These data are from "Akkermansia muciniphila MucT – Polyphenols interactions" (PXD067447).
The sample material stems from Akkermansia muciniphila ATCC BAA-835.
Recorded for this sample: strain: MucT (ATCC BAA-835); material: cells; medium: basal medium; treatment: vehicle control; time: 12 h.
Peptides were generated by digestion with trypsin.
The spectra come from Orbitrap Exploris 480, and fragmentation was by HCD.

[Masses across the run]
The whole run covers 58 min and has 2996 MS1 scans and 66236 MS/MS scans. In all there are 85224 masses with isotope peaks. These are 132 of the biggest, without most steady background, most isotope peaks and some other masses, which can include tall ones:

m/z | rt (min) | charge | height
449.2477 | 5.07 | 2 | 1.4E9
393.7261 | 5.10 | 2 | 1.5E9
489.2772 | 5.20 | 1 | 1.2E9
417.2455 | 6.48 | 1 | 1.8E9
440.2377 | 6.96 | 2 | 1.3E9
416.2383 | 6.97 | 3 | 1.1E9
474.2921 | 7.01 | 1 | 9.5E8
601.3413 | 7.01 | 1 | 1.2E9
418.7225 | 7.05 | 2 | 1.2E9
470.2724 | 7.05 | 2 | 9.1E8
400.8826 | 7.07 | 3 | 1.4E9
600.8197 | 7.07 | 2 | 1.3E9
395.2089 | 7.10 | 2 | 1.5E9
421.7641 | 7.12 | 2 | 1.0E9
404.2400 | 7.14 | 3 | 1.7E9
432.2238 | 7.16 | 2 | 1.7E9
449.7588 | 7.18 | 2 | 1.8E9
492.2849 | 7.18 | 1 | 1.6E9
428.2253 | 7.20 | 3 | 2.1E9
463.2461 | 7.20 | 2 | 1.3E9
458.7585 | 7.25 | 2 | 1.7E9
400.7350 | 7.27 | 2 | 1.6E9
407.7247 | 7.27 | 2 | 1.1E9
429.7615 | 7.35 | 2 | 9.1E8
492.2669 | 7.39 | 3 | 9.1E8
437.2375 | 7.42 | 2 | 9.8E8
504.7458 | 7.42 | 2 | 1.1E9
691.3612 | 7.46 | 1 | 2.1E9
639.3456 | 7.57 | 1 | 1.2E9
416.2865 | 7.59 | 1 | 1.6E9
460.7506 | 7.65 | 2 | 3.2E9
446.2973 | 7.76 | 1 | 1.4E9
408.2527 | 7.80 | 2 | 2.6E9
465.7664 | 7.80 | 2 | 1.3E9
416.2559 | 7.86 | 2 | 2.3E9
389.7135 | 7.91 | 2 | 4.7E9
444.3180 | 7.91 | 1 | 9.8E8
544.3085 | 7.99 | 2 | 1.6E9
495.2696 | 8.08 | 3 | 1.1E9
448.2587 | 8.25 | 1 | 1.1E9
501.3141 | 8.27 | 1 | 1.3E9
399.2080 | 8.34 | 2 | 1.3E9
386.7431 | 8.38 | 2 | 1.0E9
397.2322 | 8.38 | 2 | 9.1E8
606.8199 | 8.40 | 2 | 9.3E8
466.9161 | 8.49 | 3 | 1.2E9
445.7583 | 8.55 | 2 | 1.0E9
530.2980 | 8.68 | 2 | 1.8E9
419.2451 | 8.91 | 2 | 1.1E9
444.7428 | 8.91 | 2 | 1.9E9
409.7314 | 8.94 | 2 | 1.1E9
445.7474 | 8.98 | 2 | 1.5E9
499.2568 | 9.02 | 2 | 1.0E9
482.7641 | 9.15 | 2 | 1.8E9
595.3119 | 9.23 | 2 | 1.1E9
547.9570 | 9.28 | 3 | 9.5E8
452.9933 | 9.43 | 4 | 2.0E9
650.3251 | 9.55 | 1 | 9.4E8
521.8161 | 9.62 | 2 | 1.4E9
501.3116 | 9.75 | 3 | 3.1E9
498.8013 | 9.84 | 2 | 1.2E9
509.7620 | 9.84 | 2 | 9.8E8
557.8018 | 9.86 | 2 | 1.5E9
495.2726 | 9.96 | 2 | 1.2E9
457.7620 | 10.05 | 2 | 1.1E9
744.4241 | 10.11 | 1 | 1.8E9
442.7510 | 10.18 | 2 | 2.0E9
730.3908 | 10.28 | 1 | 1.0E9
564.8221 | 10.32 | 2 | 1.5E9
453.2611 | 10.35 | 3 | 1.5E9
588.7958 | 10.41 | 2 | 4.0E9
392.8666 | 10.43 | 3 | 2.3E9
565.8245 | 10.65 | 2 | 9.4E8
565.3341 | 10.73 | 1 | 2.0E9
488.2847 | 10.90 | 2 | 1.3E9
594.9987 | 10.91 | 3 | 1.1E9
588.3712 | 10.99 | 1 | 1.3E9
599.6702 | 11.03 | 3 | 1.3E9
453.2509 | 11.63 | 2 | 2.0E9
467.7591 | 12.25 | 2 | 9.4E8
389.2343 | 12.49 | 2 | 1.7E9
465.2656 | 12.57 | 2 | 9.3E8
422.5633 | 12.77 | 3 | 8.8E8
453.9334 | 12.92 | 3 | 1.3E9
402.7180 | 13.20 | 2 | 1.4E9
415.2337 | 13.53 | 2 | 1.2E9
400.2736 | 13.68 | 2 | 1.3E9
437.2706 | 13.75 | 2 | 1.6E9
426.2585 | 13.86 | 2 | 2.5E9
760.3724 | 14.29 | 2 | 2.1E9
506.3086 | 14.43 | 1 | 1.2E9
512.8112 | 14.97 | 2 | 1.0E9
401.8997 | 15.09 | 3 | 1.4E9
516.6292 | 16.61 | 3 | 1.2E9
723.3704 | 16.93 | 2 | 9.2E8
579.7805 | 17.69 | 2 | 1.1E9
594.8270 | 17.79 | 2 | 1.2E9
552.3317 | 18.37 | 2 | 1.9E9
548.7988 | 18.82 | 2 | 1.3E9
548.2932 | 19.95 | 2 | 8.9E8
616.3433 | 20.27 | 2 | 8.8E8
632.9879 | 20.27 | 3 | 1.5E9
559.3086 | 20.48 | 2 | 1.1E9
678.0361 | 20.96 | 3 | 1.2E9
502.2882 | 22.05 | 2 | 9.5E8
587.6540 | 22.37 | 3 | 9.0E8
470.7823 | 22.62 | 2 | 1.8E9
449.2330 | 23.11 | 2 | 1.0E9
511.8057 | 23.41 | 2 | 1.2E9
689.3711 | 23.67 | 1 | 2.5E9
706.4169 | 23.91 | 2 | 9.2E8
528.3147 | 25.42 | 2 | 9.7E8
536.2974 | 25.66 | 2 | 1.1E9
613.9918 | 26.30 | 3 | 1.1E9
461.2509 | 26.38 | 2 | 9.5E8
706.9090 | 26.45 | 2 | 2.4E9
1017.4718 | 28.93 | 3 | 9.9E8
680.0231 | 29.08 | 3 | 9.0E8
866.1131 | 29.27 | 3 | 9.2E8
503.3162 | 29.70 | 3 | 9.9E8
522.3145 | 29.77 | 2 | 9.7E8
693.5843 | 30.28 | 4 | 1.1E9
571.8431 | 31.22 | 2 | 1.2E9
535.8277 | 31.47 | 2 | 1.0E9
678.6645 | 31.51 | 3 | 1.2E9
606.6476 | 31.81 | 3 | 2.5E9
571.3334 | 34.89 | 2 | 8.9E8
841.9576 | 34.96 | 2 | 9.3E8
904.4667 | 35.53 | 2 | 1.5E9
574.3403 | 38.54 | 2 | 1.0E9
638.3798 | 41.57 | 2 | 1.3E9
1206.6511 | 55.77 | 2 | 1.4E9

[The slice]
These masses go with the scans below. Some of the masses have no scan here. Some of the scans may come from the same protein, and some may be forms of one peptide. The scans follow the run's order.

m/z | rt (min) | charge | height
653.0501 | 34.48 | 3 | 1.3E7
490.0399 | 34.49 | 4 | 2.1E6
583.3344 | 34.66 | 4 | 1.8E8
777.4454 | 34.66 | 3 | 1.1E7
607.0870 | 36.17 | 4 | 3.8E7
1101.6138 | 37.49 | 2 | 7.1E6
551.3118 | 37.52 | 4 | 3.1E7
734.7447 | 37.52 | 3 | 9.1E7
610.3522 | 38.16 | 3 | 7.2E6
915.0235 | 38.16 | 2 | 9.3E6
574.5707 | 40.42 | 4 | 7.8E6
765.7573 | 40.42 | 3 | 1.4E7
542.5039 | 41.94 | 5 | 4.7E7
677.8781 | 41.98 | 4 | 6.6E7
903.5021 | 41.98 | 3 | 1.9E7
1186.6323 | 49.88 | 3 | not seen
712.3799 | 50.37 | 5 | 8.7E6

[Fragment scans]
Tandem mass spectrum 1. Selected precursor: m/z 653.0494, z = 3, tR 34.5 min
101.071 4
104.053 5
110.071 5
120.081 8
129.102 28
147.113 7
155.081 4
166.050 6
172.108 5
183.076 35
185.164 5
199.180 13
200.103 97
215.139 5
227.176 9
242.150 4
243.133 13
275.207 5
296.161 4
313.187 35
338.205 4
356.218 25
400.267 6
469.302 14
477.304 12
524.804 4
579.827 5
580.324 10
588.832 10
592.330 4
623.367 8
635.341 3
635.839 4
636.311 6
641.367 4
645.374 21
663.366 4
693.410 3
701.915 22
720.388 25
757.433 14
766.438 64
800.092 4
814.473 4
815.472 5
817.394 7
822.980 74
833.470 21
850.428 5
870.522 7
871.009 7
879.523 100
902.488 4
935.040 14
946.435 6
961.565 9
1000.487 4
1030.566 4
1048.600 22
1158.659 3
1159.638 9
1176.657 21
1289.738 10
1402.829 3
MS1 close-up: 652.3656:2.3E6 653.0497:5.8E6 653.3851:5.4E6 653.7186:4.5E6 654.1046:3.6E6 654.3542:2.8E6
Identified fragments: 879.523 is y16²⁺, 200.103 is b2, 822.980 is y15²⁺, 766.438 is y14²⁺, 313.187 is b3, 183.076 is b2-NH3, 129.102 is y1-H2O, 356.218 is LIE internal, 720.388 is y7, 1048.600 is y10, 701.915 is y13²⁺, 645.374 is y12²⁺, 1176.657 is y11, 833.470 is y8, 757.433 is y14-H2O²⁺, 469.302 is LIEL internal, 935.040 is y17-NH3²⁺, 243.133 is IE internal, 199.180 is LI-CO internal, 477.304 is y4, 588.832 is y11²⁺, 1289.738 is y12, 580.324 is y11-NH3²⁺, 961.565 is y9, 227.176 is LI internal, 1159.638 is y11-NH3, 871.009 is y16-NH3²⁺, 147.113 is y1, 870.522 is y16-H2O²⁺, 579.827 is y11-H2O²⁺, 275.207 is y2, 215.139 is IE-CO internal, 172.108 is a2, 296.161 is b3-NH3, 663.366 is y6, 524.804 is y10²⁺, 592.330 is y5, 814.473 is y15-NH3²⁺, 242.150 is QL internal, 101.071 is immonium Q, 338.205 is LIE-H2O internal, 1402.829 is y13
Candidate: AQLIELIQSKLGADTTKK
Confidence: 99%
Source protein: Histone family protein DNA-binding protein (Amuc_1896, B2UNJ4)

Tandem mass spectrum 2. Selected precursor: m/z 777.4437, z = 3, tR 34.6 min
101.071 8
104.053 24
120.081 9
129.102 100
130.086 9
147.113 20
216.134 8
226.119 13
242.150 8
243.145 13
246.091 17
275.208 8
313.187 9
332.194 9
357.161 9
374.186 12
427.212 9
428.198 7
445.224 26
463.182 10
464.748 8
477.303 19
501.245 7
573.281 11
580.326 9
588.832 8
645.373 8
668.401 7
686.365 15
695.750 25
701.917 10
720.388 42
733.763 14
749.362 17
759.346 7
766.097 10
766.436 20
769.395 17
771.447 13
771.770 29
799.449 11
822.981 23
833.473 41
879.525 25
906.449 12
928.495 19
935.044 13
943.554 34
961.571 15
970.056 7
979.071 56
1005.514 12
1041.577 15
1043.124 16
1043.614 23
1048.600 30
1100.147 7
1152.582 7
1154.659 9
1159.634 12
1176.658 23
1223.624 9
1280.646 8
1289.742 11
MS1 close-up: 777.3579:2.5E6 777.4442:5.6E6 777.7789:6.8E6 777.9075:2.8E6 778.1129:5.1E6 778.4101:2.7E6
Against scan 1, the neutral mass is about 373.18 Da heavier. Shared peaks include that scan's y11, y11²⁺, y12, y12²⁺, y13²⁺, y14²⁺, y15²⁺ and y16²⁺. Moved by the same mass: scan 1's b2 to 573.281 (b5 here), b3 to 686.365 (b6 here).
Identified fragments: 129.102 is y1-H2O, 979.071 is y18²⁺, 720.388 is y7, 833.473 is y8, 943.554 is y17²⁺, 1048.600 is y10, 771.770 is precursor-NH3³⁺, 445.224 is b4, 695.750 is y19³⁺, 879.525 is y16²⁺, 104.053 is immonium M, 1176.658 is y11, 822.981 is y15²⁺, 147.113 is y1, 766.436 is y14²⁺, 477.303 is y4, 928.495 is b8, 246.091 is b2, 1043.124 is y19²⁺, 686.365 is b6, 1041.577 is b9, 961.571 is y9, 733.763 is y20³⁺, 243.145 is NK internal, 935.044 is y17-NH3²⁺, 374.186 is b3, 1159.634 is y11-NH3, 799.449 is b7, 573.281 is b5, 1289.742 is y12, 701.917 is y13²⁺, 313.187 is AQL internal, 427.212 is b4-H2O, 357.161 is b3-NH3, 580.326 is y11-NH3²⁺, 130.086 is y1-NH3, 1154.659 is b10, 275.208 is y2, 216.134 is SK internal, 588.832 is y11²⁺, 645.373 is y12²⁺, 101.071 is immonium Q, 464.748 is b8²⁺, 242.150 is QL internal, 1100.147 is y20²⁺, 428.198 is b4-NH3
Candidate: MNKAQLIELIQSKLGADTTKK
Confidence: 99%
Source protein: Histone family protein DNA-binding protein (Amuc_1896, B2UNJ4)

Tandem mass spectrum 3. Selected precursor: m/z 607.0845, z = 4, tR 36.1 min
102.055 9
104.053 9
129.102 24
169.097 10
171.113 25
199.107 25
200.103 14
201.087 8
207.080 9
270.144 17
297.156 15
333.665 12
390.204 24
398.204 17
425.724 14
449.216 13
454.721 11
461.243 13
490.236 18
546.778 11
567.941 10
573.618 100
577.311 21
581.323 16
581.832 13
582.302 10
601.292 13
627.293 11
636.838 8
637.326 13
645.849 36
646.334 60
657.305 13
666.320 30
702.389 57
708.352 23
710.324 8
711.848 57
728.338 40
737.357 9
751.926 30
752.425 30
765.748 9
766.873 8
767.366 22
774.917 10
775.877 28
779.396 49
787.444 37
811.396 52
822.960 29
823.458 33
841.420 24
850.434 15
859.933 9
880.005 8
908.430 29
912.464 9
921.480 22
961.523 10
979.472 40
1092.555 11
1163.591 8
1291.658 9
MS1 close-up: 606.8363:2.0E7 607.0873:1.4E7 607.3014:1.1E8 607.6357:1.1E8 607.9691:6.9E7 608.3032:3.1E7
Identified fragments: -
Candidate: no confident match

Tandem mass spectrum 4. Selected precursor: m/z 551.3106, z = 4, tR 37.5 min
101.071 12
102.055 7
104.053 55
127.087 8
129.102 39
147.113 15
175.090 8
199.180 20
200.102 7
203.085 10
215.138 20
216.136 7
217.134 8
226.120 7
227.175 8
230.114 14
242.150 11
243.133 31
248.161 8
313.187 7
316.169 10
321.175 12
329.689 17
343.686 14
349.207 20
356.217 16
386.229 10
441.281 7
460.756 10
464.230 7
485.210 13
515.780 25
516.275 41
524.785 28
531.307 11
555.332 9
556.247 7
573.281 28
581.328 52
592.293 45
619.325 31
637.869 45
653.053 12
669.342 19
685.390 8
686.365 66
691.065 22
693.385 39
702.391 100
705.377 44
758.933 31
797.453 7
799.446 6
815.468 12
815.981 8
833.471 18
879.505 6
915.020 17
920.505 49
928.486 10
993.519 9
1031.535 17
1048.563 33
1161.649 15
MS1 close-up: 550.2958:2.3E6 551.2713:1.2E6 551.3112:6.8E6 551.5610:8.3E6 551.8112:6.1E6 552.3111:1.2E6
Against scan 2, the neutral mass is about 128.10 Da lighter. The peaks in common include scan 2's b5, b6, b7, b8 and y1. Moved by the same mass: scan 2's y4 to 349.207 (y3 here), y7 to 592.293 (y6 here), y8 to 705.377 (y7 here), y9 to 833.471 (y8 here), y10 to 920.505 (y9 here).
Identified fragments: 702.391 is y13²⁺, 686.365 is b6, 104.053 is immonium M, 581.328 is y11²⁺, 920.505 is y9, 637.869 is y12²⁺, 592.293 is y6, 705.377 is y7, 516.275 is y10-NH3²⁺, 129.102 is y1-H2O, 693.385 is y13-H2O²⁺, 1048.563 is y10, 243.133 is IE internal, 758.933 is y14²⁺, 524.785 is y10²⁺, 573.281 is b5, 515.780 is y10-H2O²⁺, 691.065 is y19³⁺, 215.138 is IE-CO internal, 349.207 is y3, 199.180 is LI-CO internal, 669.342 is b6-NH3, 833.471 is y8, 1031.535 is y10-NH3, 915.020 is y17²⁺, 356.217 is LIE internal, 1161.649 is y11, 147.113 is y1, 343.686 is b6²⁺, 815.468 is y15²⁺, 101.071 is immonium Q, 653.053 is y18³⁺, 242.150 is QL internal, 928.486 is b8, 460.756 is y9²⁺, 248.161 is y2, 227.175 is LI internal, 464.230 is y4, 216.136 is SK internal, 441.281 is KAQL internal, 102.055 is immonium E, 200.102 is AQ internal, 797.453 is b14-NH3²⁺, 313.187 is AQL internal, 799.446 is b7, 879.505 is y16²⁺
Candidate: MNKAQLIELIQSKLGADTTK
Confidence: 99%
Source protein: Histone family protein DNA-binding protein (Amuc_1896, B2UNJ4)

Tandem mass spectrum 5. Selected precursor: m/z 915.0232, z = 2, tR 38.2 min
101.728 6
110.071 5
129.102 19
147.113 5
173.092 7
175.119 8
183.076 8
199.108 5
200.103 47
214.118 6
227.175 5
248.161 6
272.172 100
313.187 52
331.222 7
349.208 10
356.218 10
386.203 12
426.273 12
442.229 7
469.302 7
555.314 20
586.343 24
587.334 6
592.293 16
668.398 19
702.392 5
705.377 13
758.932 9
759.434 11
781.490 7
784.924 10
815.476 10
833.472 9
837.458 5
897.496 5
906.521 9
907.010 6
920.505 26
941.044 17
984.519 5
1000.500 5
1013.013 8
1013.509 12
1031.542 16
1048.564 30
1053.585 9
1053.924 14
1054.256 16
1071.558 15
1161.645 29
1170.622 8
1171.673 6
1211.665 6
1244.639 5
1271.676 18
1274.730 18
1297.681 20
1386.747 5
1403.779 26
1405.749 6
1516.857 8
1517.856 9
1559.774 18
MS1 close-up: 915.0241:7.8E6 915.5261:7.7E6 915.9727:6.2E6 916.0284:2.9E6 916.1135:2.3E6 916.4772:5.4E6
Relative to scan 1, the neutral mass is about 128.09 Da lighter. Shared peaks include scan 1's b2, b3 and y1. Shifted by that mass: scan 1's y4 to 349.208 (y3 here), y7 to 592.293 (y6 here), y8 to 705.377 (y7 here), y9 to 833.472 (y8 here), y10 to 920.505 (y9 here).
Identified fragments: 313.187 is b3, 200.103 is b2, 1048.564 is y10, 1161.645 is y11, 1403.779 is y13, 920.505 is y9, 555.314 is b5, 668.398 is b6, 129.102 is y1-H2O, 1274.730 is y12, 1031.542 is y10-NH3, 592.293 is y6, 705.377 is y7, 426.273 is b4, 759.434 is y14²⁺ 13C, 815.476 is y15²⁺, 349.208 is y3, 356.218 is LIE internal, 833.472 is y8, 758.932 is y14²⁺, 1517.856 is y14 13C, 183.076 is b2-NH3, 1516.857 is y14, 469.302 is LIEL internal, 248.161 is y2, 702.392 is y13²⁺, 1386.747 is y13-NH3, 147.113 is y1, 227.175 is LI internal
Candidate: AQLIELIQSKLGADTTK
Confidence: 99%
Source protein: Histone family protein DNA-binding protein (Amuc_1896, B2UNJ4)
Another precursor seems to contribute: FDPTVTVSFHLTVDPR [z=2] - 175.119 is y1, 272.172 is y2, 837.458 is y7, 984.519 is y8, 1071.558 is y9, 1170.622 is y10, 1244.639 is b11, 1271.676 is y11, 1559.774 is b14

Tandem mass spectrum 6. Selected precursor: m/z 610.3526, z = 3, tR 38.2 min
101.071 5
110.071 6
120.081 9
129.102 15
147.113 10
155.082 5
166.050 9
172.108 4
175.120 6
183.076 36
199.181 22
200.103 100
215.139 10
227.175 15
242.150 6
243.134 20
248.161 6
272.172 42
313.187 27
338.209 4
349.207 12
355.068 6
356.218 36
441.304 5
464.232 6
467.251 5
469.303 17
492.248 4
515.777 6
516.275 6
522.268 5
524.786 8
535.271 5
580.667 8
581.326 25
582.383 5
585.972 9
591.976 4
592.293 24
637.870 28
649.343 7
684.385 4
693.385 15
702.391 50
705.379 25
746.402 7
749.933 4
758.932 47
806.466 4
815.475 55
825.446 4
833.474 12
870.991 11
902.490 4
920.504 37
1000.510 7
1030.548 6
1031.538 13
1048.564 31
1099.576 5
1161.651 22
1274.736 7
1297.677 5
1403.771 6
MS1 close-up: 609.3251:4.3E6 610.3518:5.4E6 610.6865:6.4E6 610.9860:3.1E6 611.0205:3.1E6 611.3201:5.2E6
Same neutral mass as scan 5, in a different charge state and at about the same time. Recurring here: that scan's y9, y10, y11, y12, y13, y13²⁺, y14²⁺ and y15²⁺.
Identified fragments: 200.103 is b2, 815.475 is y15²⁺, 702.391 is y13²⁺, 758.932 is y14²⁺, 920.504 is y9, 356.218 is LIE internal, 183.076 is b2-NH3, 1048.564 is y10, 637.870 is y12²⁺, 313.187 is b3, 581.326 is y11²⁺, 705.379 is y7, 592.293 is y6, 1161.651 is y11, 199.181 is LI-CO internal, 243.134 is IE internal, 469.303 is LIEL internal, 129.102 is y1-H2O, 227.175 is LI internal, 693.385 is y13-H2O²⁺, 1031.538 is y10-NH3, 349.207 is y3, 833.474 is y8, 870.991 is y16-NH3²⁺, 215.139 is IE-CO internal, 147.113 is y1, 524.786 is y10²⁺, 1274.736 is y12, 516.275 is y10-NH3²⁺, 248.161 is y2, 1030.548 is y10-H2O, 515.777 is y10-H2O²⁺, 464.232 is y4, 1403.771 is y13, 242.150 is QL internal, 101.071 is immonium Q, 535.271 is y5, 338.209 is LIE-H2O internal, 172.108 is a2, 902.490 is y9-H2O, 806.466 is y15-H2O²⁺, 749.933 is y14-H2O²⁺
Candidate: AQLIELIQSKLGADTTK
Confidence: 99%
Source protein: Histone family protein DNA-binding protein (Amuc_1896, B2UNJ4)

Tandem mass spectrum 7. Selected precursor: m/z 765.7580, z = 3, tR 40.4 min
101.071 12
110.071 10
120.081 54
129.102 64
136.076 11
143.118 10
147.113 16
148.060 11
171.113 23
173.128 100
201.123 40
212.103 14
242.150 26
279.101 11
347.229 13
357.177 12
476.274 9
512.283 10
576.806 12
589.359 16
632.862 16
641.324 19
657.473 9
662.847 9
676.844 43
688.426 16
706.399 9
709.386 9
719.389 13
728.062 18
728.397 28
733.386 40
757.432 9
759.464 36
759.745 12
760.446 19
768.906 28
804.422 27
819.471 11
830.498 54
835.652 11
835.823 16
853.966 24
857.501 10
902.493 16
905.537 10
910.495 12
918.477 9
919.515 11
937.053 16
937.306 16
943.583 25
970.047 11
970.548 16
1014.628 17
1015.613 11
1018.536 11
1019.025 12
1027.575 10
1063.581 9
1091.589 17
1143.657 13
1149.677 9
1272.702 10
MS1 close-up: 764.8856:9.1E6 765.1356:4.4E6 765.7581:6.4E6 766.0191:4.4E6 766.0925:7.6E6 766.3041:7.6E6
Identified fragments: 173.128 is SI-CO internal, 129.102 is y1-H2O, 830.498 is y8, 676.844 is b13²⁺, 733.386 is b14²⁺, 201.123 is SI internal, 759.464 is y7, 728.397 is y21³⁺ 13C, 768.906 is b15²⁺, 804.422 is b16²⁺, 242.150 is b3, 943.583 is y9, 853.966 is b17²⁺, 171.113 is b2, 641.324 is b12²⁺, 728.062 is y21³⁺, 1091.589 is y21²⁺, 1014.628 is y10, 147.113 is y1, 589.359 is y5, 970.548 is y18²⁺ 13C, 688.426 is y6, 1143.657 is y11, 347.229 is y3, 910.495 is b18²⁺, 576.806 is b11²⁺, 357.177 is b4, 759.745 is precursor-H2O³⁺, 970.047 is y18²⁺, 1018.536 is b20²⁺, 919.515 is y17²⁺, 110.071 is immonium H, 512.283 is b10²⁺, 1272.702 is y12, 143.118 is a2, 476.274 is y4
Candidate: LGADTTKKHAEEALAAVLESIK
Confidence: 99%
Source protein: Histone family protein DNA-binding protein (Amuc_1896, B2UNJ4)

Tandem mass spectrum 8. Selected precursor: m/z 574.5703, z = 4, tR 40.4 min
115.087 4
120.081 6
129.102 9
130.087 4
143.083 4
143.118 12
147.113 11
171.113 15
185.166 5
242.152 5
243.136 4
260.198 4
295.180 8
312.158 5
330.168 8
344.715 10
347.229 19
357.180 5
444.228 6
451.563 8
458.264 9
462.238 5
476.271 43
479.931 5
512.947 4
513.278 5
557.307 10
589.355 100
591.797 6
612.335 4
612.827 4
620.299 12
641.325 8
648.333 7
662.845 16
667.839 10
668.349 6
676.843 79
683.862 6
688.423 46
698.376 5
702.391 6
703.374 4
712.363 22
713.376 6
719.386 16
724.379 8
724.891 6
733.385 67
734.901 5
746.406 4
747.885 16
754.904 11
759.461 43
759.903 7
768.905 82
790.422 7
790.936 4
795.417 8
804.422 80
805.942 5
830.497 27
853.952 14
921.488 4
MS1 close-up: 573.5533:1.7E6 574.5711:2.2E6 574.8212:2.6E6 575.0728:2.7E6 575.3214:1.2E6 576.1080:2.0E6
Same neutral mass as scan 7, in a different charge state and at about the same time. Shared peaks include scan 7's b17²⁺, y1, y3, y4, y5, y6, y7 and y8.
Identified fragments: 589.355 is y5, 768.905 is b15²⁺, 804.422 is b16²⁺, 676.843 is b13²⁺, 733.385 is b14²⁺, 688.423 is y6, 759.461 is y7, 476.271 is y4, 830.497 is y8, 347.229 is y3, 171.113 is b2, 853.952 is b17²⁺, 143.118 is a2, 147.113 is y1, 344.715 is y6²⁺, 667.839 is b13-H2O²⁺, 458.264 is y4-H2O, 129.102 is y1-H2O, 641.325 is b12²⁺, 795.417 is b16-H2O²⁺, 295.180 is y5²⁺, 451.563 is b13³⁺, 724.379 is b14-H2O²⁺, 330.168 is LES internal, 759.903 is b15-H2O²⁺, 357.180 is b4, 242.152 is b3, 143.083 is AA internal, 243.136 is LE internal, 260.198 is y2, 130.087 is y1-NH3, 115.087 is AA-CO internal
Candidate: LGADTTKKHAEEALAAVLESIK
Confidence: 99%
Source protein: Histone family protein DNA-binding protein (Amuc_1896, B2UNJ4)

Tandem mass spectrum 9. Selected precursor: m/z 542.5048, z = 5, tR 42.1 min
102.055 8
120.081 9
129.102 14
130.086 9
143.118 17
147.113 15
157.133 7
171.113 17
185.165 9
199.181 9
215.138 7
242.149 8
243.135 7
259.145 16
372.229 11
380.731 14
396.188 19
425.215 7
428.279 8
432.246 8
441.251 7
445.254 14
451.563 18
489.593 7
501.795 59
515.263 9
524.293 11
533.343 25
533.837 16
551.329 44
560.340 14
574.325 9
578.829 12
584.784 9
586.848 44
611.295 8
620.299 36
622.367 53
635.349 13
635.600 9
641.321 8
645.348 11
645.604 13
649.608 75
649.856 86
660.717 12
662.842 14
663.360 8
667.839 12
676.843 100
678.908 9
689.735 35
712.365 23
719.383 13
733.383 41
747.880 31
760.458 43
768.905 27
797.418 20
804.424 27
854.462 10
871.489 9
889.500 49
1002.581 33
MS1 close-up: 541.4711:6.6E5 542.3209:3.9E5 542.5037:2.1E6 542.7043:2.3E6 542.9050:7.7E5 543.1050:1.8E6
Relative to scan 7, this peptide measures about 413.24 Da heavier. The peaks in common include that scan's b2, b3, b12²⁺, b13²⁺, b14²⁺, b15²⁺, b16²⁺ and y1. Shifted by that mass: scan 7's y3 to 760.458 (y7 here), y4 to 889.500 (y8 here), y5 to 1002.581 (y9 here).
Identified fragments: 676.843 is b13²⁺, 501.795 is y9²⁺, 622.367 is y12²⁺, 889.500 is y8, 551.329 is y10²⁺, 586.848 is y11²⁺, 760.458 is y7, 733.383 is b14²⁺, 1002.581 is y9, 768.905 is b15²⁺, 804.424 is b16²⁺, 451.563 is b13³⁺, 143.118 is a2, 171.113 is b2, 147.113 is y1, 129.102 is y1-H2O, 560.340 is y5, 445.254 is y8²⁺, 380.731 is y7²⁺, 667.839 is b13-H2O²⁺, 678.908 is y13²⁺, 130.086 is y1-NH3, 871.489 is y8-H2O, 102.055 is immonium E, 242.149 is b3, 432.246 is y4, 641.321 is b12²⁺, 215.138 is LE-CO internal, 243.135 is LE internal
Candidate: LGADTTKKHAEEALAAVLESIKEGVK
Confidence: 99%
Source protein: Histone family protein DNA-binding protein (Amuc_1896, B2UNJ4)

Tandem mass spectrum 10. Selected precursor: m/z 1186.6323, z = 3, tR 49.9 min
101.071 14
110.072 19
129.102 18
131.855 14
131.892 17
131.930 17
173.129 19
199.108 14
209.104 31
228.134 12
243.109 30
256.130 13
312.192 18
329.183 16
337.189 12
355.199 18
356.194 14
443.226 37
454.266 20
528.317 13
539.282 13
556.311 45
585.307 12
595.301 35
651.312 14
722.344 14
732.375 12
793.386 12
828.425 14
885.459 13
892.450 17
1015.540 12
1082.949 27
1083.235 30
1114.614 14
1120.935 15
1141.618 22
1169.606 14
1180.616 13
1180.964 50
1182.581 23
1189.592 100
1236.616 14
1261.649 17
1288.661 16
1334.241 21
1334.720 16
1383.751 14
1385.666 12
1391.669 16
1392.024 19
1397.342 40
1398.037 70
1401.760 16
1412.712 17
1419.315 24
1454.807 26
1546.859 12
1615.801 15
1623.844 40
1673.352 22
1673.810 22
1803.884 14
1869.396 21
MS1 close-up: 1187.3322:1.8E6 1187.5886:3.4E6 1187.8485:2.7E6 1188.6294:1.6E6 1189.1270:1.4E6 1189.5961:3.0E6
Identified fragments: 1180.964 is precursor-NH3³⁺, 209.104 is b2, 110.072 is immonium H, 129.102 is y1-H2O, 892.450 is b9, 1334.720 is b13, 651.312 is b6, 828.425 is y8, 722.344 is b7, 101.071 is immonium Q, 1180.616 is precursor-H2O³⁺, 793.386 is b8
Candidate: HAEEALAAVLESIKEGVQESGKVQIIGFGTFATK
Confidence: 60%
Source protein: a variant or close relative of Histone family protein DNA-binding protein (Amuc_1896, B2UNJ4), if the peptide is right

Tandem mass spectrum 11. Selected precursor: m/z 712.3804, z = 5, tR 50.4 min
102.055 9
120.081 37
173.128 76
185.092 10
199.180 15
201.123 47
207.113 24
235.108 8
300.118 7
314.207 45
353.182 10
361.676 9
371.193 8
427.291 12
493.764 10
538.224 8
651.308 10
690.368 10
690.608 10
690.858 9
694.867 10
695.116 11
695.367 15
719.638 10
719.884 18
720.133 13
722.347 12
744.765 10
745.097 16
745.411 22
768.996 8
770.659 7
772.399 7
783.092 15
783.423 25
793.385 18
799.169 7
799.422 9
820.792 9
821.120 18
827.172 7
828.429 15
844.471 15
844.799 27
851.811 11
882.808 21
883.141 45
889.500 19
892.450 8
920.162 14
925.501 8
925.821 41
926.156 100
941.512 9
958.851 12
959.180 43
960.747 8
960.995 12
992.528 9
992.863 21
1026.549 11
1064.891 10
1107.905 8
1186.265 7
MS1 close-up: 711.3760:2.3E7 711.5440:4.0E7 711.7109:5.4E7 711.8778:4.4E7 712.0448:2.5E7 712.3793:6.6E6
Identified fragments: 120.081 is immonium F, 793.385 is b8, 828.429 is y8, 722.347 is b7, 651.308 is b6, 941.512 is y9, 361.676 is b7²⁺, 102.055 is immonium E, 892.450 is b9, 538.224 is b5
Candidate: HAEEALAAVLESIKEGVQESGKVQIIGFGTFATK
Confidence: 60%
Source protein: a variant or close relative of Histone family protein DNA-binding protein (Amuc_1896, B2UNJ4), if the peptide is right

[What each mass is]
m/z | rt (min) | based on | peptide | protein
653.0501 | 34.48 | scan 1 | AQLIELIQSKLGADTTKK | Histone family protein DNA-binding protein (B2UNJ4)
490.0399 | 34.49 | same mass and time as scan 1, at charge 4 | AQLIELIQSKLGADTTKK | Histone family protein DNA-binding protein (B2UNJ4)
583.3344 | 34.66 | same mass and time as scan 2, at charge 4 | MNKAQLIELIQSKLGADTTKK | Histone family protein DNA-binding protein (B2UNJ4)
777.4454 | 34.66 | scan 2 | MNKAQLIELIQSKLGADTTKK | Histone family protein DNA-binding protein (B2UNJ4)
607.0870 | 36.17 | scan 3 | unassigned | -
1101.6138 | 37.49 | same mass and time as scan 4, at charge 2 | MNKAQLIELIQSKLGADTTK | Histone family protein DNA-binding protein (B2UNJ4)
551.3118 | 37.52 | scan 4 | MNKAQLIELIQSKLGADTTK | Histone family protein DNA-binding protein (B2UNJ4)
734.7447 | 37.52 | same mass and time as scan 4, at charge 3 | MNKAQLIELIQSKLGADTTK | Histone family protein DNA-binding protein (B2UNJ4)
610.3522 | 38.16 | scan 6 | AQLIELIQSKLGADTTK | Histone family protein DNA-binding protein (B2UNJ4)
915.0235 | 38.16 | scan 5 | AQLIELIQSKLGADTTK | Histone family protein DNA-binding protein (B2UNJ4)
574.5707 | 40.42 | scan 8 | LGADTTKKHAEEALAAVLESIK | Histone family protein DNA-binding protein (B2UNJ4)
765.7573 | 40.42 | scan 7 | LGADTTKKHAEEALAAVLESIK | Histone family protein DNA-binding protein (B2UNJ4)
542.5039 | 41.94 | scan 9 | LGADTTKKHAEEALAAVLESIKEGVK | Histone family protein DNA-binding protein (B2UNJ4)
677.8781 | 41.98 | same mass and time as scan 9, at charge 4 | LGADTTKKHAEEALAAVLESIKEGVK | Histone family protein DNA-binding protein (B2UNJ4)
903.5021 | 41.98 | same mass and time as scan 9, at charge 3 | LGADTTKKHAEEALAAVLESIKEGVK | Histone family protein DNA-binding protein (B2UNJ4)
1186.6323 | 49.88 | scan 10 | HAEEALAAVLESIKEGVQESGKVQIIGFGTFATK (uncertain) | a variant or close relative of Histone family protein DNA-binding protein (B2UNJ4), if the peptide is right
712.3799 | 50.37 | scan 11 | HAEEALAAVLESIKEGVQESGKVQIIGFGTFATK (uncertain) | a variant or close relative of Histone family protein DNA-binding protein (B2UNJ4), if the peptide is right

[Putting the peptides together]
- Scans 1, 2, 4, 5, 6, 7, 8 and 9: 6 peptides of Histone family protein DNA-binding protein (Amuc_1896, B2UNJ4). These scans cover residues 1-39 of its 89 residues. Scans 10 and 11 may belong here too.